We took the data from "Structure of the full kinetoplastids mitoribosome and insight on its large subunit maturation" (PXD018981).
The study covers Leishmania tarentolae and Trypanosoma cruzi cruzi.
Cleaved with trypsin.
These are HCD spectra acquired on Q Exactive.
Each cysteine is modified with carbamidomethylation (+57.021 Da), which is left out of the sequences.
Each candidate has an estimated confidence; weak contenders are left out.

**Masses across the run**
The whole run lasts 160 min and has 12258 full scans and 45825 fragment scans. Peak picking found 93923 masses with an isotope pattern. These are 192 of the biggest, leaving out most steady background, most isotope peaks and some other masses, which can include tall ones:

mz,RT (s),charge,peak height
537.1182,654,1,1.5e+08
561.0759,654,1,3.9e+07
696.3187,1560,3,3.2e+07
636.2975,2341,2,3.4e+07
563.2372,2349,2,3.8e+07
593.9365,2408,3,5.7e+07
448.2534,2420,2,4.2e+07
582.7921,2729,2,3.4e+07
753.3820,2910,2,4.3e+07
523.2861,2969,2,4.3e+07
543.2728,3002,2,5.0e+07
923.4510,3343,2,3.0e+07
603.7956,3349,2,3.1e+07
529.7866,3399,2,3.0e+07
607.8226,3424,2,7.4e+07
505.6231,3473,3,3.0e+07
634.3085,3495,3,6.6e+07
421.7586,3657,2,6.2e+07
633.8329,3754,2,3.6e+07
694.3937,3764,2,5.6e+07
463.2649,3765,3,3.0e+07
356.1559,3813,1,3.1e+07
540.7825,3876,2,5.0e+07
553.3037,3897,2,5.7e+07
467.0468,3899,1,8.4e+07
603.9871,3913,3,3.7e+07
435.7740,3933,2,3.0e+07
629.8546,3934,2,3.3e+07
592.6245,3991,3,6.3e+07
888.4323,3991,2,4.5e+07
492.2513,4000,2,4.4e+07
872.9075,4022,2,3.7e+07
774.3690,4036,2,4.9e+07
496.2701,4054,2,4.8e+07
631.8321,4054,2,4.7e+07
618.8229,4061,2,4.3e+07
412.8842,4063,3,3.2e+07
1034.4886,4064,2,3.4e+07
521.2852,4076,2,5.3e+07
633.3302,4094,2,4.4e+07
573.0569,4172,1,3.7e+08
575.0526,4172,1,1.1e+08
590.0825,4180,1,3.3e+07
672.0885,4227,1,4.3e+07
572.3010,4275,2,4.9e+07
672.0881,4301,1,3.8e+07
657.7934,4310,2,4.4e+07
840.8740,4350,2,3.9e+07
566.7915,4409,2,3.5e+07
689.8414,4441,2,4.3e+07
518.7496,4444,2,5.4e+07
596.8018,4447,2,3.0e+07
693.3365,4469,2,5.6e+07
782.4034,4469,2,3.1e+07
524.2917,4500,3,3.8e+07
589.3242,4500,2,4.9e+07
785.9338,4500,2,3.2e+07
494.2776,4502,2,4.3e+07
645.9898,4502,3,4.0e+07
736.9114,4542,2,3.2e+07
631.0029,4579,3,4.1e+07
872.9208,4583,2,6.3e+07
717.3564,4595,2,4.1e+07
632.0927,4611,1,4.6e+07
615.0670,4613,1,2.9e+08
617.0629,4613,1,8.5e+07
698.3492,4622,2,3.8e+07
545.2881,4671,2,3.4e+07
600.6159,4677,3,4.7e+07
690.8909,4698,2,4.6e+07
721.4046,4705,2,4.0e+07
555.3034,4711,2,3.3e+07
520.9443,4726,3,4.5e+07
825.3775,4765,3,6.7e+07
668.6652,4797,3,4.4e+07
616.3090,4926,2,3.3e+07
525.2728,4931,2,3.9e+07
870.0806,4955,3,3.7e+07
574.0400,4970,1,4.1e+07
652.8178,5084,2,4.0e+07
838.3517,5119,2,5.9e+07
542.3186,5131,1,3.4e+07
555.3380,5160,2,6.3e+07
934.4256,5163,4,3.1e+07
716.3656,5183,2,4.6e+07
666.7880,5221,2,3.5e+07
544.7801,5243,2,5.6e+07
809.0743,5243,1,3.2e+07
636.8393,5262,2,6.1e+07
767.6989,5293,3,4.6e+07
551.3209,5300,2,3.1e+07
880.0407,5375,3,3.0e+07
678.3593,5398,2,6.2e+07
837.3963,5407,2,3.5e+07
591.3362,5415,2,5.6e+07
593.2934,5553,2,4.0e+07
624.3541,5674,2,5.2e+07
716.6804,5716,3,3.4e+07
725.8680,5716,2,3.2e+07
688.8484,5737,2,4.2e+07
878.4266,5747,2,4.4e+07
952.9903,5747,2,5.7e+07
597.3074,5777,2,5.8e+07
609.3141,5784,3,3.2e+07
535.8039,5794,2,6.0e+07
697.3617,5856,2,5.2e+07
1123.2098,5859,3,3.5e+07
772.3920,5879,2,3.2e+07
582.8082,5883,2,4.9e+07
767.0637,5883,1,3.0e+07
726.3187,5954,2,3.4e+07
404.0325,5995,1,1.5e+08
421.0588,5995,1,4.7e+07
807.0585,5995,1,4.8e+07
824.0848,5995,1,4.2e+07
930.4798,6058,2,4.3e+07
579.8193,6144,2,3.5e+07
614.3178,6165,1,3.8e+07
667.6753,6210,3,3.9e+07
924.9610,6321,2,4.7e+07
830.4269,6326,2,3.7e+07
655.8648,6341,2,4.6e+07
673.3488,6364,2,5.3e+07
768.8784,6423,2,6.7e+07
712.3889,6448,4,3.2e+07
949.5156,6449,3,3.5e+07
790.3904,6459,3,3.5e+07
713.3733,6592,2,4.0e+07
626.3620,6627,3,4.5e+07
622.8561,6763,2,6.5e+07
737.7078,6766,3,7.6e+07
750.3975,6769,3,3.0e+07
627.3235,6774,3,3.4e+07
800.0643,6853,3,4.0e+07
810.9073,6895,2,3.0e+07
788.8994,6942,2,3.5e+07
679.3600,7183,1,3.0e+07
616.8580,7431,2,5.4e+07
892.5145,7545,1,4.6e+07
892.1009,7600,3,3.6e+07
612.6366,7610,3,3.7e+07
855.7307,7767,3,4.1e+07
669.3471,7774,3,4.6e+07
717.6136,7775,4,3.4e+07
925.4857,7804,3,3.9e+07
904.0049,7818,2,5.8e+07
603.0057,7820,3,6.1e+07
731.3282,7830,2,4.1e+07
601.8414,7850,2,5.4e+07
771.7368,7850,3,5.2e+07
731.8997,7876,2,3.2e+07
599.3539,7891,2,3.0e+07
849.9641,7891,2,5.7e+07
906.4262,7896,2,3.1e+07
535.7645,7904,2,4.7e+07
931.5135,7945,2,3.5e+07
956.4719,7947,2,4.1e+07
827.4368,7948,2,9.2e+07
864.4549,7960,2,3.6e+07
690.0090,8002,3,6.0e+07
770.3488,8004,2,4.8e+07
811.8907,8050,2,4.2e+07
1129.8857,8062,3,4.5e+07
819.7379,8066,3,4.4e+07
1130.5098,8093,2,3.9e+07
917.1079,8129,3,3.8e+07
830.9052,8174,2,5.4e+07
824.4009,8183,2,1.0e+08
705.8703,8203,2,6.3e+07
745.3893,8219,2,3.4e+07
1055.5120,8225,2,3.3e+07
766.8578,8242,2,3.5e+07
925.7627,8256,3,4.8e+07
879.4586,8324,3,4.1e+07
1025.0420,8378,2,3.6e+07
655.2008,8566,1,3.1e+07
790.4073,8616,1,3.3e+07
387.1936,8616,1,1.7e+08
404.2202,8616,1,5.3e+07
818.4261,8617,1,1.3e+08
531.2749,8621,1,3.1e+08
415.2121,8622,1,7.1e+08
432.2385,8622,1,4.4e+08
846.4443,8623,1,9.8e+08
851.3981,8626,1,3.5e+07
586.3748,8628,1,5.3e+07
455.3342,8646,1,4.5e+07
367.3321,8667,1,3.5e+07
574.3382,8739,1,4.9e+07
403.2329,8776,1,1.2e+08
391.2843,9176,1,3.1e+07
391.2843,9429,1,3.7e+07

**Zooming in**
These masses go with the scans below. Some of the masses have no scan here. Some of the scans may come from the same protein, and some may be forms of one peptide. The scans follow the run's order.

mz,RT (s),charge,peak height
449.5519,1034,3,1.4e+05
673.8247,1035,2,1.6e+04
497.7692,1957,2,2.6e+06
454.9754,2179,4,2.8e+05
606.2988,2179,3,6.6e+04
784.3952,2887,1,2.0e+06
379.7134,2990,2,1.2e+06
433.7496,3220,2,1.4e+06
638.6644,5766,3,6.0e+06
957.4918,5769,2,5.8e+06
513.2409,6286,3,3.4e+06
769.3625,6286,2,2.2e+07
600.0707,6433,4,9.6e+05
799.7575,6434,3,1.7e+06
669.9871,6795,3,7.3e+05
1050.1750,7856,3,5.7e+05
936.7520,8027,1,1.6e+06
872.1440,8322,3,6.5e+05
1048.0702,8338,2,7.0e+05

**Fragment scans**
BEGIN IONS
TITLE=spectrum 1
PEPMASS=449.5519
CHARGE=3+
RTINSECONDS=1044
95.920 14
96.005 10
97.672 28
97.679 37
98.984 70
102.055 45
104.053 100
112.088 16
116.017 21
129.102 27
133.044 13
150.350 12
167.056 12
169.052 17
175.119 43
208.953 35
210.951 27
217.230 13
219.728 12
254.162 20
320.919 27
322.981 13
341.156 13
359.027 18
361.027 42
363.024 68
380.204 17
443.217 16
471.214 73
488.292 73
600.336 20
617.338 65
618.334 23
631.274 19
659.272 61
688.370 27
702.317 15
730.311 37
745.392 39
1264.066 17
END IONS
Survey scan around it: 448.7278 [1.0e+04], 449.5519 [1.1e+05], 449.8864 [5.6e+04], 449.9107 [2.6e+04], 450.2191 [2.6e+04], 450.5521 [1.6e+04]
Ranked matches:
  RPGCMGAEGQKR (0.99)
Source protein: Large ribosomal subunit protein uL3m (LtaPh_2900300, A0A640KS05)
Annotation: 102.055 [imm(E)] | 104.053 [imm(M)] | 112.088 [imm(R-NH3)] | 133.044 [imm(C(cam))] | 175.119 [y1] | 254.162 [b2] | 443.217 [a4] | 471.214 [b4] | 488.292 [y4] | 617.338 [y5] | 659.272 [b6] | 688.370 [y6] | 702.317 [a7] | 730.311 [b7] | 745.392 [y7]

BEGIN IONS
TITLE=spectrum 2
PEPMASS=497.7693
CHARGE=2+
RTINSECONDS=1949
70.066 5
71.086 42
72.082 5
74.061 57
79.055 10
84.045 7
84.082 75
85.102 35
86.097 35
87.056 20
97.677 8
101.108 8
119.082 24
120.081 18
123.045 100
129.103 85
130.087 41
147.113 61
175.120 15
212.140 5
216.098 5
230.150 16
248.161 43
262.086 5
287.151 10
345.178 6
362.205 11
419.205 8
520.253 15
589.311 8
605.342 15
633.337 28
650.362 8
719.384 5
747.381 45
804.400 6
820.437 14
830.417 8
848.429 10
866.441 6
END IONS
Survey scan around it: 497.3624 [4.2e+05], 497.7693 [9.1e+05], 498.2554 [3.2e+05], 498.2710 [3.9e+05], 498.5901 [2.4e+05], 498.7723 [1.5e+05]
Ranked matches:
  FRDTINTK (0.99)
Source protein: Large ribosomal subunit protein uL3m (LtaPh_2900300, A0A640KS05)
Annotation: 74.061 [imm(T)] | 84.082 [imm(K-NH3)] | 86.097 [imm(L/I)] | 87.056 [imm(N)] | 101.108 [imm(K)] | 120.081 [imm(F)] | 129.103 [y1-H2O] | 130.087 [y1-NH3] | 147.113 [y1] | 230.150 [y2-H2O] | 248.161 [y2] | 287.151 [b2-NH3] | 345.178 [y3-NH3] | 362.205 [y3] | 419.205 [b3] | 520.253 [b4] | 605.342 [a5] | 633.337 [b5] | 719.384 [a6] | 747.381 [b6] | 820.437 [a7] | 830.417 [b7-H2O] | 848.429 [b7]

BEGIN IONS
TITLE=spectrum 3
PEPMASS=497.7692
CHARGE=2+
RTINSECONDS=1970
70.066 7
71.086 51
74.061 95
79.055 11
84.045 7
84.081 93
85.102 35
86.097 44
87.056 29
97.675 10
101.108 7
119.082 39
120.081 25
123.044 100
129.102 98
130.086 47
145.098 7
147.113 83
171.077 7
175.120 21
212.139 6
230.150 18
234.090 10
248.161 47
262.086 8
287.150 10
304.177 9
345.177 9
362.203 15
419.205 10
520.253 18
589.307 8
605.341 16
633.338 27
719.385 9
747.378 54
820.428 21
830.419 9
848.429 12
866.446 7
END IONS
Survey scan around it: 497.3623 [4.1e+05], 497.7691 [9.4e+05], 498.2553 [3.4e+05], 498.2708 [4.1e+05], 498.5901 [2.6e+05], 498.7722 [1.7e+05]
Same precursor as scan 2 and at about the same time. Recurring here: that scan's b3, b4, b5, b6, b7, y1, y2 and y3.
Ranked matches:
  FRDTINTK (0.99)
Source protein: Large ribosomal subunit protein uL3m (LtaPh_2900300, A0A640KS05)
Annotation: 74.061 [imm(T)] | 84.081 [imm(K-NH3)] | 86.097 [imm(L/I)] | 87.056 [imm(N)] | 101.108 [imm(K)] | 120.081 [imm(F)] | 129.102 [y1-H2O] | 130.086 [y1-NH3] | 147.113 [y1] | 230.150 [y2-H2O] | 248.161 [y2] | 287.150 [b2-NH3] | 304.177 [b2] | 345.177 [y3-NH3] | 362.203 [y3] | 419.205 [b3] | 520.253 [b4] | 605.341 [a5] | 633.338 [b5] | 719.385 [a6] | 747.378 [b6] | 820.428 [a7] | 830.419 [b7-H2O] | 848.429 [b7]

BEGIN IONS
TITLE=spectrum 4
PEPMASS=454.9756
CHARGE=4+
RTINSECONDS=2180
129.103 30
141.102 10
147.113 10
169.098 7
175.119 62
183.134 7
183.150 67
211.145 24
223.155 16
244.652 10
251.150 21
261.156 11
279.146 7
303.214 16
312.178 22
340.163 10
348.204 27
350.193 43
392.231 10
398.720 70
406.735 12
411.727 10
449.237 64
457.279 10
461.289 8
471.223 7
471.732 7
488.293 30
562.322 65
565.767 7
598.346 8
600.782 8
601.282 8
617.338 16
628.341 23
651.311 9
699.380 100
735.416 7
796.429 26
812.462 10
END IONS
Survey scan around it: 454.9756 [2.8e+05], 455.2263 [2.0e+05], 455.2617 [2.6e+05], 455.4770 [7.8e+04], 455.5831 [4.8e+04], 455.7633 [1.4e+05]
Against scan 1, the neutral mass is about 470.24 Da heavier. Recurring here: scan 1's y1, y4 and y5.
Ranked matches:
  WQRRPGCMGAEGQKR (0.90)
Source protein: Large ribosomal subunit protein uL3m (LtaPh_2900300, A0A640KS05)
Annotation: 175.119 [y1] | 244.652 [y4^2] | 303.214 [y2] | 471.223 [b7^2] | 488.293 [y4] | 600.782 [b10^2] | 601.282 [b10^2 isotope] | 617.338 [y5]
Likely co-fragmented peptide: LPAGNPVNK [z=2] - 147.113 [y1] | 211.145 [b2] | 261.156 [y2] | 457.279 [y4] | 628.341 [y6] | 699.380 [y7] | 796.429 [y8]

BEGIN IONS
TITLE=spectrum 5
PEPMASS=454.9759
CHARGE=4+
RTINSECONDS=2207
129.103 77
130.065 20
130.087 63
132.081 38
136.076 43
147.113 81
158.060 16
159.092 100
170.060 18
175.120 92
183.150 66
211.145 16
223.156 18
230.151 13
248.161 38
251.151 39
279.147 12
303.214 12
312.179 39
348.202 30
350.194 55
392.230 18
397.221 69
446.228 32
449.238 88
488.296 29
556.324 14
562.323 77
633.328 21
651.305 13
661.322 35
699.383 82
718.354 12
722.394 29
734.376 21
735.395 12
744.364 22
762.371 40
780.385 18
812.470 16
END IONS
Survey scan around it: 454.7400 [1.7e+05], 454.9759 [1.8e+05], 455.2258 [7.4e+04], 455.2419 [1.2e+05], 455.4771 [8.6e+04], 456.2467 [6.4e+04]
Same precursor as scan 4 and at about the same time. The peaks in common include scan 4's y1, y2 and y4.
Ranked matches:
  WQRRPGCMGAEGQKR (0.60)
  something else (0.40)
Source protein: Large ribosomal subunit protein uL3m (LtaPh_2900300, A0A640KS05), if the peptide is right
Annotation: 159.092 [imm(W)] | 175.120 [y1] | 303.214 [y2] | 488.296 [y4]

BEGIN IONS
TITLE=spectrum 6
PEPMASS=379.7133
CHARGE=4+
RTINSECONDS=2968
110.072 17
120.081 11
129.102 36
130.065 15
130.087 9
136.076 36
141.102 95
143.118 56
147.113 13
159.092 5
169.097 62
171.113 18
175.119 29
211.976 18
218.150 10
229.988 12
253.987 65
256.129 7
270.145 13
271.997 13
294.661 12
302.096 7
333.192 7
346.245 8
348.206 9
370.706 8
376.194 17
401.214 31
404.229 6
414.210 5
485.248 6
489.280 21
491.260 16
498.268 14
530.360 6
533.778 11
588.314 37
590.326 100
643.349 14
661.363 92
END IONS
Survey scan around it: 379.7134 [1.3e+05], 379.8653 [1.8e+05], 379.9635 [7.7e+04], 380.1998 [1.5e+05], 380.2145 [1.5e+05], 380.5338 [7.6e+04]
Ranked matches: unidentified

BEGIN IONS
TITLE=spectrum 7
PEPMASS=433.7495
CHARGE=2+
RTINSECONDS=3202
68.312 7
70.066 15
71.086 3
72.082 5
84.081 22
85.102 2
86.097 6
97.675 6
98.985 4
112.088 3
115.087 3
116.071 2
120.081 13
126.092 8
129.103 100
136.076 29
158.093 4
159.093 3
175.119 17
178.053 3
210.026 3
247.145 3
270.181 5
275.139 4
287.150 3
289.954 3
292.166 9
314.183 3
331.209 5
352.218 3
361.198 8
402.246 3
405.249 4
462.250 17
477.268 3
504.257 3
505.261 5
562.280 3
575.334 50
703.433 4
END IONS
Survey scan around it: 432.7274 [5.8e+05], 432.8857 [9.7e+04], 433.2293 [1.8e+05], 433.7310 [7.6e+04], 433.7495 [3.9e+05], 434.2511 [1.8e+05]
Ranked matches:
  YKLMGVR (0.98)
Source protein: Large ribosomal subunit protein uL3m (LtaPh_2900300, A0A640KS05)
Annotation: 72.082 [imm(V)] | 84.081 [imm(K-NH3)] | 86.097 [imm(L/I)] | 112.088 [imm(R-NH3)] | 136.076 [imm(Y)] | 158.093 [y1-NH3] | 175.119 [y1] | 275.139 [b2-NH3] | 292.166 [b2] | 314.183 [y3-NH3] | 331.209 [y3] | 352.218 [y6^2] | 405.249 [b3] | 462.250 [y4] | 575.334 [y5] | 703.433 [y6]

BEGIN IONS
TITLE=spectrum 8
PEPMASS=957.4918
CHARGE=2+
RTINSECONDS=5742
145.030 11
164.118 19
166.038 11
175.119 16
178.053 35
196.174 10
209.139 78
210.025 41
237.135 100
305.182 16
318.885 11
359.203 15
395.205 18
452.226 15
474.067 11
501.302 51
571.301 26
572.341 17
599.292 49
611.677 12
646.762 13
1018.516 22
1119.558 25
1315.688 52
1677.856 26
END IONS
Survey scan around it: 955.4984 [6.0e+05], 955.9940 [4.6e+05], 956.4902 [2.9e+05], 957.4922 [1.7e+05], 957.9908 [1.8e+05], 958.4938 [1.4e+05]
Ranked matches:
  HVSAGFPVTPDAYAPVGTK (0.99)
Source protein: Large ribosomal subunit protein uL3m (LtaPh_2900300, A0A640KS05)
Annotation: 209.139 [a2] | 237.135 [b2] | 305.182 [y3] | 395.205 [b4] | 452.226 [b5] | 501.302 [y5] | 571.301 [a6] | 572.341 [y6] | 599.292 [b6] | 1018.516 [y10] | 1119.558 [y11] | 1315.688 [y13] | 1677.856 [y17]

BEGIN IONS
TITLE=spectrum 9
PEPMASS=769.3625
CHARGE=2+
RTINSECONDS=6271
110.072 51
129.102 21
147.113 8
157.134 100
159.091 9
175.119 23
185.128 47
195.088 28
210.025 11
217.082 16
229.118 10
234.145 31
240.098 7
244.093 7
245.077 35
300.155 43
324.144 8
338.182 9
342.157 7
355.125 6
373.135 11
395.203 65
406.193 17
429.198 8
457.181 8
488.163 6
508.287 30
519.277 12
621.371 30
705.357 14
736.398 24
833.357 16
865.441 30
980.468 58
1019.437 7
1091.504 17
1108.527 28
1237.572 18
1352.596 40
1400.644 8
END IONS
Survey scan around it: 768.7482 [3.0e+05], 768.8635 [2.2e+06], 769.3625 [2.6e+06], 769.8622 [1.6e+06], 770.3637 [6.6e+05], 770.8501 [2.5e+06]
Ranked matches:
  HGFDGGYVWLGDSK (0.90)
Source protein: Large ribosomal subunit protein uL3m (LtaPh_2900300, A0A640KS05)
Annotation: 110.072 [imm(H)] | 129.102 [y1-H2O] | 147.113 [y1] | 159.091 [imm(W)] | 195.088 [b2] | 234.145 [y2] | 324.144 [b3-H2O] | 342.157 [b3] | 406.193 [y4] | 457.181 [b4] | 519.277 [y5] | 705.357 [y6] | 833.357 [b8] | 1019.437 [b9] | 1400.644 [y13]
Likely co-fragmented peptide: ALDEQDEDLLGYR [z=2] - 175.119 [y1] | 185.128 [b2] | 300.155 [b3] | 338.182 [y2] | 395.203 [y3] | 429.198 [b4] | 508.287 [y4] | 621.371 [y5] | 736.398 [y6] | 865.441 [y7] | 980.468 [y8] | 1108.527 [y9] | 1237.572 [y10] | 1352.596 [y11]

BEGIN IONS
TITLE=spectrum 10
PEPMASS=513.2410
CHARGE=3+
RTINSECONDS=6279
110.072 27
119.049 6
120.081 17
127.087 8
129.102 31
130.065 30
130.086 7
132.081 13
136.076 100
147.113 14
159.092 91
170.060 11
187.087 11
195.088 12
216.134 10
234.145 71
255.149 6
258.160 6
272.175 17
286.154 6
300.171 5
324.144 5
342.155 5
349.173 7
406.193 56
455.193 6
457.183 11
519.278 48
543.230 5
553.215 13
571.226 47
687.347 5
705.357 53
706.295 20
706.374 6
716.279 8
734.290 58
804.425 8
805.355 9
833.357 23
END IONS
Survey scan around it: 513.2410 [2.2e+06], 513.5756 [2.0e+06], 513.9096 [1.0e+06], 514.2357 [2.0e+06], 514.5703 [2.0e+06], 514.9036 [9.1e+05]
The same neutral mass as scan 9, in a different charge state and at about the same time. Shared peaks include scan 9's b3, b4, b8, y1, y2, y4, y5 and y6.
Ranked matches:
  HGFDGGYVWLGDSK (0.99)
Source protein: Large ribosomal subunit protein uL3m (LtaPh_2900300, A0A640KS05)
Annotation: 110.072 [imm(H)] | 120.081 [imm(F)] | 129.102 [y1-H2O] | 130.086 [y1-NH3] | 136.076 [imm(Y)] | 147.113 [y1] | 159.092 [imm(W)] | 195.088 [b2] | 216.134 [y2-H2O] | 234.145 [y2] | 258.160 [VW-CO internal] | 272.175 [WL-CO internal] | 286.154 [VW internal] | 300.171 [WL internal] | 324.144 [b3-H2O] | 342.155 [b3] | 349.173 [y3] | 406.193 [y4] | 457.183 [b4] | 519.278 [y5] | 543.230 [a6] | 553.215 [b6-H2O] | 571.226 [b6] | 687.347 [y6-H2O] | 705.357 [y6] | 706.295 [a7] | 716.279 [b7-H2O] | 734.290 [b7] | 804.425 [y7] | 833.357 [b8]

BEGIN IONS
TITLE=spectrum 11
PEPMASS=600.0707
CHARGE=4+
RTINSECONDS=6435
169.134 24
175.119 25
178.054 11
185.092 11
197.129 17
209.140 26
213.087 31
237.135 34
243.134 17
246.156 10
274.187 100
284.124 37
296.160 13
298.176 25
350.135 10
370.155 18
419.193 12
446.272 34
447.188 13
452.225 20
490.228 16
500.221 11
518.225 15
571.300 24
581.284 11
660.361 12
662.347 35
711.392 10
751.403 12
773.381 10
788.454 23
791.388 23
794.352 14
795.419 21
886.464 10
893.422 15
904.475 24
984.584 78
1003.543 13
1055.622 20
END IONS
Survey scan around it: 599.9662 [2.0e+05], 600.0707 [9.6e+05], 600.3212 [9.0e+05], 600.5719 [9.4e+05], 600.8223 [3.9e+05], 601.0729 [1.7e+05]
Against scan 8, the neutral mass is about 483.28 Da heavier. Shared peaks include that scan's b2 and b5. Shifted by that mass: scan 8's y5 to 984.584 (y9 here), y6 to 1055.622 (y10 here).
Ranked matches:
  HVSAGFPVTPDAYAPVGTKLDVR (0.90)
Source protein: Large ribosomal subunit protein uL3m (LtaPh_2900300, A0A640KS05)
Annotation: 169.134 [PV-CO internal] | 175.119 [y1] | 185.092 [PD-CO internal] | 197.129 [PV internal] | 209.140 [a2] | 213.087 [PD internal] | 237.135 [b2] | 274.187 [y2] | 284.124 [PDA internal] | 298.176 [PVT internal] | 350.135 [DAY internal] | 447.188 [PDAY internal] | 452.225 [b5] | 518.225 [PDAYA internal] | 581.284 [b6-H2O] | 751.403 [y14^2] | 795.419 [b8] | 984.584 [y9] | 1055.622 [y10]

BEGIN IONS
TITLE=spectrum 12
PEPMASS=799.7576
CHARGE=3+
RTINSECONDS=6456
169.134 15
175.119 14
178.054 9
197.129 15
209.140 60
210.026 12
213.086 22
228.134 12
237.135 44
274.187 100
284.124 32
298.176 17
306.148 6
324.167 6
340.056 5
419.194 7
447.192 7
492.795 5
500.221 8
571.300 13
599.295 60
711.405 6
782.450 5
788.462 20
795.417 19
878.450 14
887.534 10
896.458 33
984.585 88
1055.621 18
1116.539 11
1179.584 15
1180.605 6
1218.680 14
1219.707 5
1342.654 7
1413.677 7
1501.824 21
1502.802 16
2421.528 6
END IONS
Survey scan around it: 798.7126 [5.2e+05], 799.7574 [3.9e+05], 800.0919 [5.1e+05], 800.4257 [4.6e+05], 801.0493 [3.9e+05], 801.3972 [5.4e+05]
Same neutral mass as scan 11, at another charge and at about the same time. Recurring here: that scan's b2, b8, y1, y2, y9 and y10.
Ranked matches:
  HVSAGFPVTPDAYAPVGTKLDVR (0.99)
Source protein: Large ribosomal subunit protein uL3m (LtaPh_2900300, A0A640KS05)
Annotation: 169.134 [PV-CO internal] | 175.119 [y1] | 197.129 [PV internal] | 209.140 [a2] | 213.086 [PD internal] | 237.135 [b2] | 274.187 [y2] | 284.124 [PDA internal] | 298.176 [PVT internal] | 324.167 [b3] | 492.795 [y9^2] | 571.300 [a6] | 599.295 [b6] | 788.462 [y7] | 795.417 [b8] | 878.450 [b9-H2O] | 887.534 [y8] | 896.458 [b9] | 984.585 [y9] | 1055.621 [y10] | 1179.584 [b12] | 1218.680 [y11] | 1342.654 [b13] | 1413.677 [b14]

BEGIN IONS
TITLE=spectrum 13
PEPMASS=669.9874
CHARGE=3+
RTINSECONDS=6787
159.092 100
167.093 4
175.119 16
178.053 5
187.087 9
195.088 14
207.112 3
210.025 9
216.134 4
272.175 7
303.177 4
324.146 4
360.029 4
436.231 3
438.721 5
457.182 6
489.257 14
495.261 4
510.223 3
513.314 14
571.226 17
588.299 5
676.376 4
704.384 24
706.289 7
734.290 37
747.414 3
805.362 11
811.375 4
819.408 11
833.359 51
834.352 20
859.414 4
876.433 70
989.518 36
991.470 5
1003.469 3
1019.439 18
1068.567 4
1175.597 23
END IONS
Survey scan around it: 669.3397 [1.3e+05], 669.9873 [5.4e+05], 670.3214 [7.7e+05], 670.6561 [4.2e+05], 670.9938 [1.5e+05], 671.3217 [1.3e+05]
Relative to scan 9, the neutral mass is about 470.23 Da heavier. Shared peaks include scan 9's b2, b4, b8 and b9. Shifted by that mass: scan 9's y2 to 704.384 (y5 here), y4 to 876.433 (y7 here), y5 to 989.518 (y8 here), y6 to 1175.597 (y9 here).
Ranked matches:
  HGFDGGYVWLGDSKWQR (0.99)
Source protein: Large ribosomal subunit protein uL3m (LtaPh_2900300, A0A640KS05)
Annotation: 159.092 [imm(W)] | 167.093 [a2] | 175.119 [y1] | 195.088 [b2] | 216.134 [SK internal] | 303.177 [y2] | 324.146 [b3-H2O] | 438.721 [y7^2] | 457.182 [b4] | 489.257 [y3] | 495.261 [y8^2] | 510.223 [b9^2] | 571.226 [b6] | 588.299 [y9^2] | 704.384 [y5] | 734.290 [b7] | 805.362 [a8] | 819.408 [y6] | 833.359 [b8] | 859.414 [y7-NH3] | 876.433 [y7] | 989.518 [y8] | 1019.439 [b9] | 1175.597 [y9]

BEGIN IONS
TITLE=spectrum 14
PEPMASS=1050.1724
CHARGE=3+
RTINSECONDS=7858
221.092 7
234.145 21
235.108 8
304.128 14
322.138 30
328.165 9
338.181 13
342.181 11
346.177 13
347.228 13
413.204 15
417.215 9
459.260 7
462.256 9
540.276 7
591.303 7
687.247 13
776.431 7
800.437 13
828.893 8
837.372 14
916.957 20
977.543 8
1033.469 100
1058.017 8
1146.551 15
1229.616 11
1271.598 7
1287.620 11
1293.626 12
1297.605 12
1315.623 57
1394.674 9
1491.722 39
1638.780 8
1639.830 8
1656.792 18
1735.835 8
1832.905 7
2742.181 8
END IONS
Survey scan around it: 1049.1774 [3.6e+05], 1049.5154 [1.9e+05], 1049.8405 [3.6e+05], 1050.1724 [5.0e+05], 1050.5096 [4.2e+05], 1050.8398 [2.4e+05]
Ranked matches:
  GYTLWNEHRGTPPFPTFIPSEEEDLSK at M+1 (0.99)
Source protein: Large ribosomal subunit protein uL3m (LtaPh_2900300, A0A640KS05)
Annotation: 221.092 [b2] | 234.145 [y2] | 304.128 [b3-H2O] | 322.138 [b3] | 328.165 [FPT-H2O internal] | 342.181 [PPF internal] | 346.177 [FPT internal] | 347.228 [y3] | 417.215 [b4-H2O] | 459.260 [PTFI internal] | 462.256 [y4] | 591.303 [y5] | 687.247 [PSEEED internal] | 828.893 [b14^2] | 916.957 [y16^2] | 1033.469 [y9] | 1058.017 [b18^2] | 1146.551 [y10] | 1287.620 [a11] | 1293.626 [y11] | 1297.605 [b11-H2O] | 1315.623 [b11] | 1394.674 [y12] | 1491.722 [y13] | 1638.780 [y14] | 1656.792 [b14] | 1735.835 [y15] | 1832.905 [y16]

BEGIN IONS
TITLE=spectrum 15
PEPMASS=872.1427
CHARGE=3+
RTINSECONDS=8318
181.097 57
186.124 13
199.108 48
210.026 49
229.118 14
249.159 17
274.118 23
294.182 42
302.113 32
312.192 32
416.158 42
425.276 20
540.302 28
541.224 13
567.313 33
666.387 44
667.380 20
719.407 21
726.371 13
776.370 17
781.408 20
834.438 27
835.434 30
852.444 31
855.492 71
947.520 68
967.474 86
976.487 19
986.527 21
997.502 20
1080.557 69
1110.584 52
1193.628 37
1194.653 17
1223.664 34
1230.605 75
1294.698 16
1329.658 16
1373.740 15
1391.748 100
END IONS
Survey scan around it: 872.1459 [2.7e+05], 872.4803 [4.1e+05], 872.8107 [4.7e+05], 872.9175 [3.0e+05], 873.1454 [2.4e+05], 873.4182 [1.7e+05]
Ranked matches:
  IDYKNSLIYLPTLIDADVGTYVK (0.99)
Source protein: Large ribosomal subunit protein uL3m (LtaPh_2900300, A0A640KS05)
Annotation: 181.097 [PT-H2O internal] | 199.108 [PT internal] | 229.118 [b2] | 294.182 [LPT-H2O internal] | 312.192 [LPT internal] | 425.276 [LPTL internal] | 540.302 [PTLID internal] | 567.313 [y5] | 666.387 [y6] | 781.408 [y7] | 834.438 [b7] | 852.444 [y8] | 947.520 [b8] | 967.474 [y9] | 1080.557 [y10] | 1110.584 [b9] | 1193.628 [y11] | 1223.664 [b10] | 1294.698 [y12] | 1373.740 [y13-H2O] | 1391.748 [y13]

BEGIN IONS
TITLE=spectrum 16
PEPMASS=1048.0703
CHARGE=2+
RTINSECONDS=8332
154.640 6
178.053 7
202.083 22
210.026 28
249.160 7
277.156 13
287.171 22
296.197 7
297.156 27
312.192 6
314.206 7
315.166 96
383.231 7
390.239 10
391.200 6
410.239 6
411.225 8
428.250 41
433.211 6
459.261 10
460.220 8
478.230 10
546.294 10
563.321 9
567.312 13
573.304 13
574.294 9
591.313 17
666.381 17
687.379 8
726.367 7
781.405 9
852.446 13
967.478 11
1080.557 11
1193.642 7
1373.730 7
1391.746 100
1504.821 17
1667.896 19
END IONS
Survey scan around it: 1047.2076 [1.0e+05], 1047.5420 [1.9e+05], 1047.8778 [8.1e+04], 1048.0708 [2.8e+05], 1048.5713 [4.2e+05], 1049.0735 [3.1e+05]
Against scan 15, this peptide measures about 519.28 Da lighter. The peaks in common include that scan's y5, y6, y7, y8, y9, y10, y11 and y13. Shifted by that mass: scan 15's b7 to 315.166 (b3 here), b8 to 428.250 (b4 here), b9 to 591.313 (b5 here).
Ranked matches:
  NSLIYLPTLIDADVGTYVK (0.99)
Source protein: Large ribosomal subunit protein uL3m (LtaPh_2900300, A0A640KS05)
Annotation: 202.083 [b2] | 249.160 [IY-CO internal] | 277.156 [IY internal] | 287.171 [a3] | 296.197 [SLI-H2O internal] | 297.156 [b3-H2O] | 312.192 [LPT internal] | 314.206 [SLI internal] | 315.166 [b3] | 390.239 [LIY internal] | 410.239 [b4-H2O] | 411.225 [b4-NH3] | 428.250 [b4] | 563.321 [a5] | 567.312 [y5] | 573.304 [b5-H2O] | 591.313 [b5] | 666.381 [y6] | 781.405 [y7] | 852.446 [y8] | 967.478 [y9] | 1080.557 [y10] | 1193.642 [y11] | 1373.730 [y13-H2O] | 1391.746 [y13] | 1504.821 [y14] | 1667.896 [y15]

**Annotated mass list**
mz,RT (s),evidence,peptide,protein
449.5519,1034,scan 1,RPGCMGAEGQKR,Large ribosomal subunit protein uL3m (A0A640KS05)
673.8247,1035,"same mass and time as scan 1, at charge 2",RPGCMGAEGQKR,Large ribosomal subunit protein uL3m (A0A640KS05)
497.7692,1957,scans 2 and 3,FRDTINTK,Large ribosomal subunit protein uL3m (A0A640KS05)
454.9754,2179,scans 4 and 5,WQRRPGCMGAEGQKR,Large ribosomal subunit protein uL3m (A0A640KS05)
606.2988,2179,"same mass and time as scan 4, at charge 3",WQRRPGCMGAEGQKR,Large ribosomal subunit protein uL3m (A0A640KS05)
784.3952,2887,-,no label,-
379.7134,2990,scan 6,no label,-
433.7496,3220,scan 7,YKLMGVR,Large ribosomal subunit protein uL3m (A0A640KS05)
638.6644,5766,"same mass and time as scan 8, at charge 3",HVSAGFPVTPDAYAPVGTK,Large ribosomal subunit protein uL3m (A0A640KS05)
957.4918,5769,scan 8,HVSAGFPVTPDAYAPVGTK,Large ribosomal subunit protein uL3m (A0A640KS05)
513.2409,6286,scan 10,HGFDGGYVWLGDSK,Large ribosomal subunit protein uL3m (A0A640KS05)
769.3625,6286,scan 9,HGFDGGYVWLGDSK,Large ribosomal subunit protein uL3m (A0A640KS05)
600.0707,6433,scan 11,HVSAGFPVTPDAYAPVGTKLDVR,Large ribosomal subunit protein uL3m (A0A640KS05)
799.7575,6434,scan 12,HVSAGFPVTPDAYAPVGTKLDVR,Large ribosomal subunit protein uL3m (A0A640KS05)
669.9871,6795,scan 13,HGFDGGYVWLGDSKWQR,Large ribosomal subunit protein uL3m (A0A640KS05)
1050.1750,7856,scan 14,GYTLWNEHRGTPPFPTFIPSEEEDLSK at M+1,Large ribosomal subunit protein uL3m (A0A640KS05)
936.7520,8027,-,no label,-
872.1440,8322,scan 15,IDYKNSLIYLPTLIDADVGTYVK,Large ribosomal subunit protein uL3m (A0A640KS05)
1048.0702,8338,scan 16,NSLIYLPTLIDADVGTYVK,Large ribosomal subunit protein uL3m (A0A640KS05)

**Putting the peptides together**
- Scans 1, 2, 3, 4, 7, 8, 9, 10, 11, 12, 13, 14, 15 and 16: 11 peptides of Large ribosomal subunit protein uL3m (LtaPh_2900300, A0A640KS05). These scans cover residues 207-229, 255-283, 309-366 and 438-444 of its 467 residues. Scan 5 may belong here too.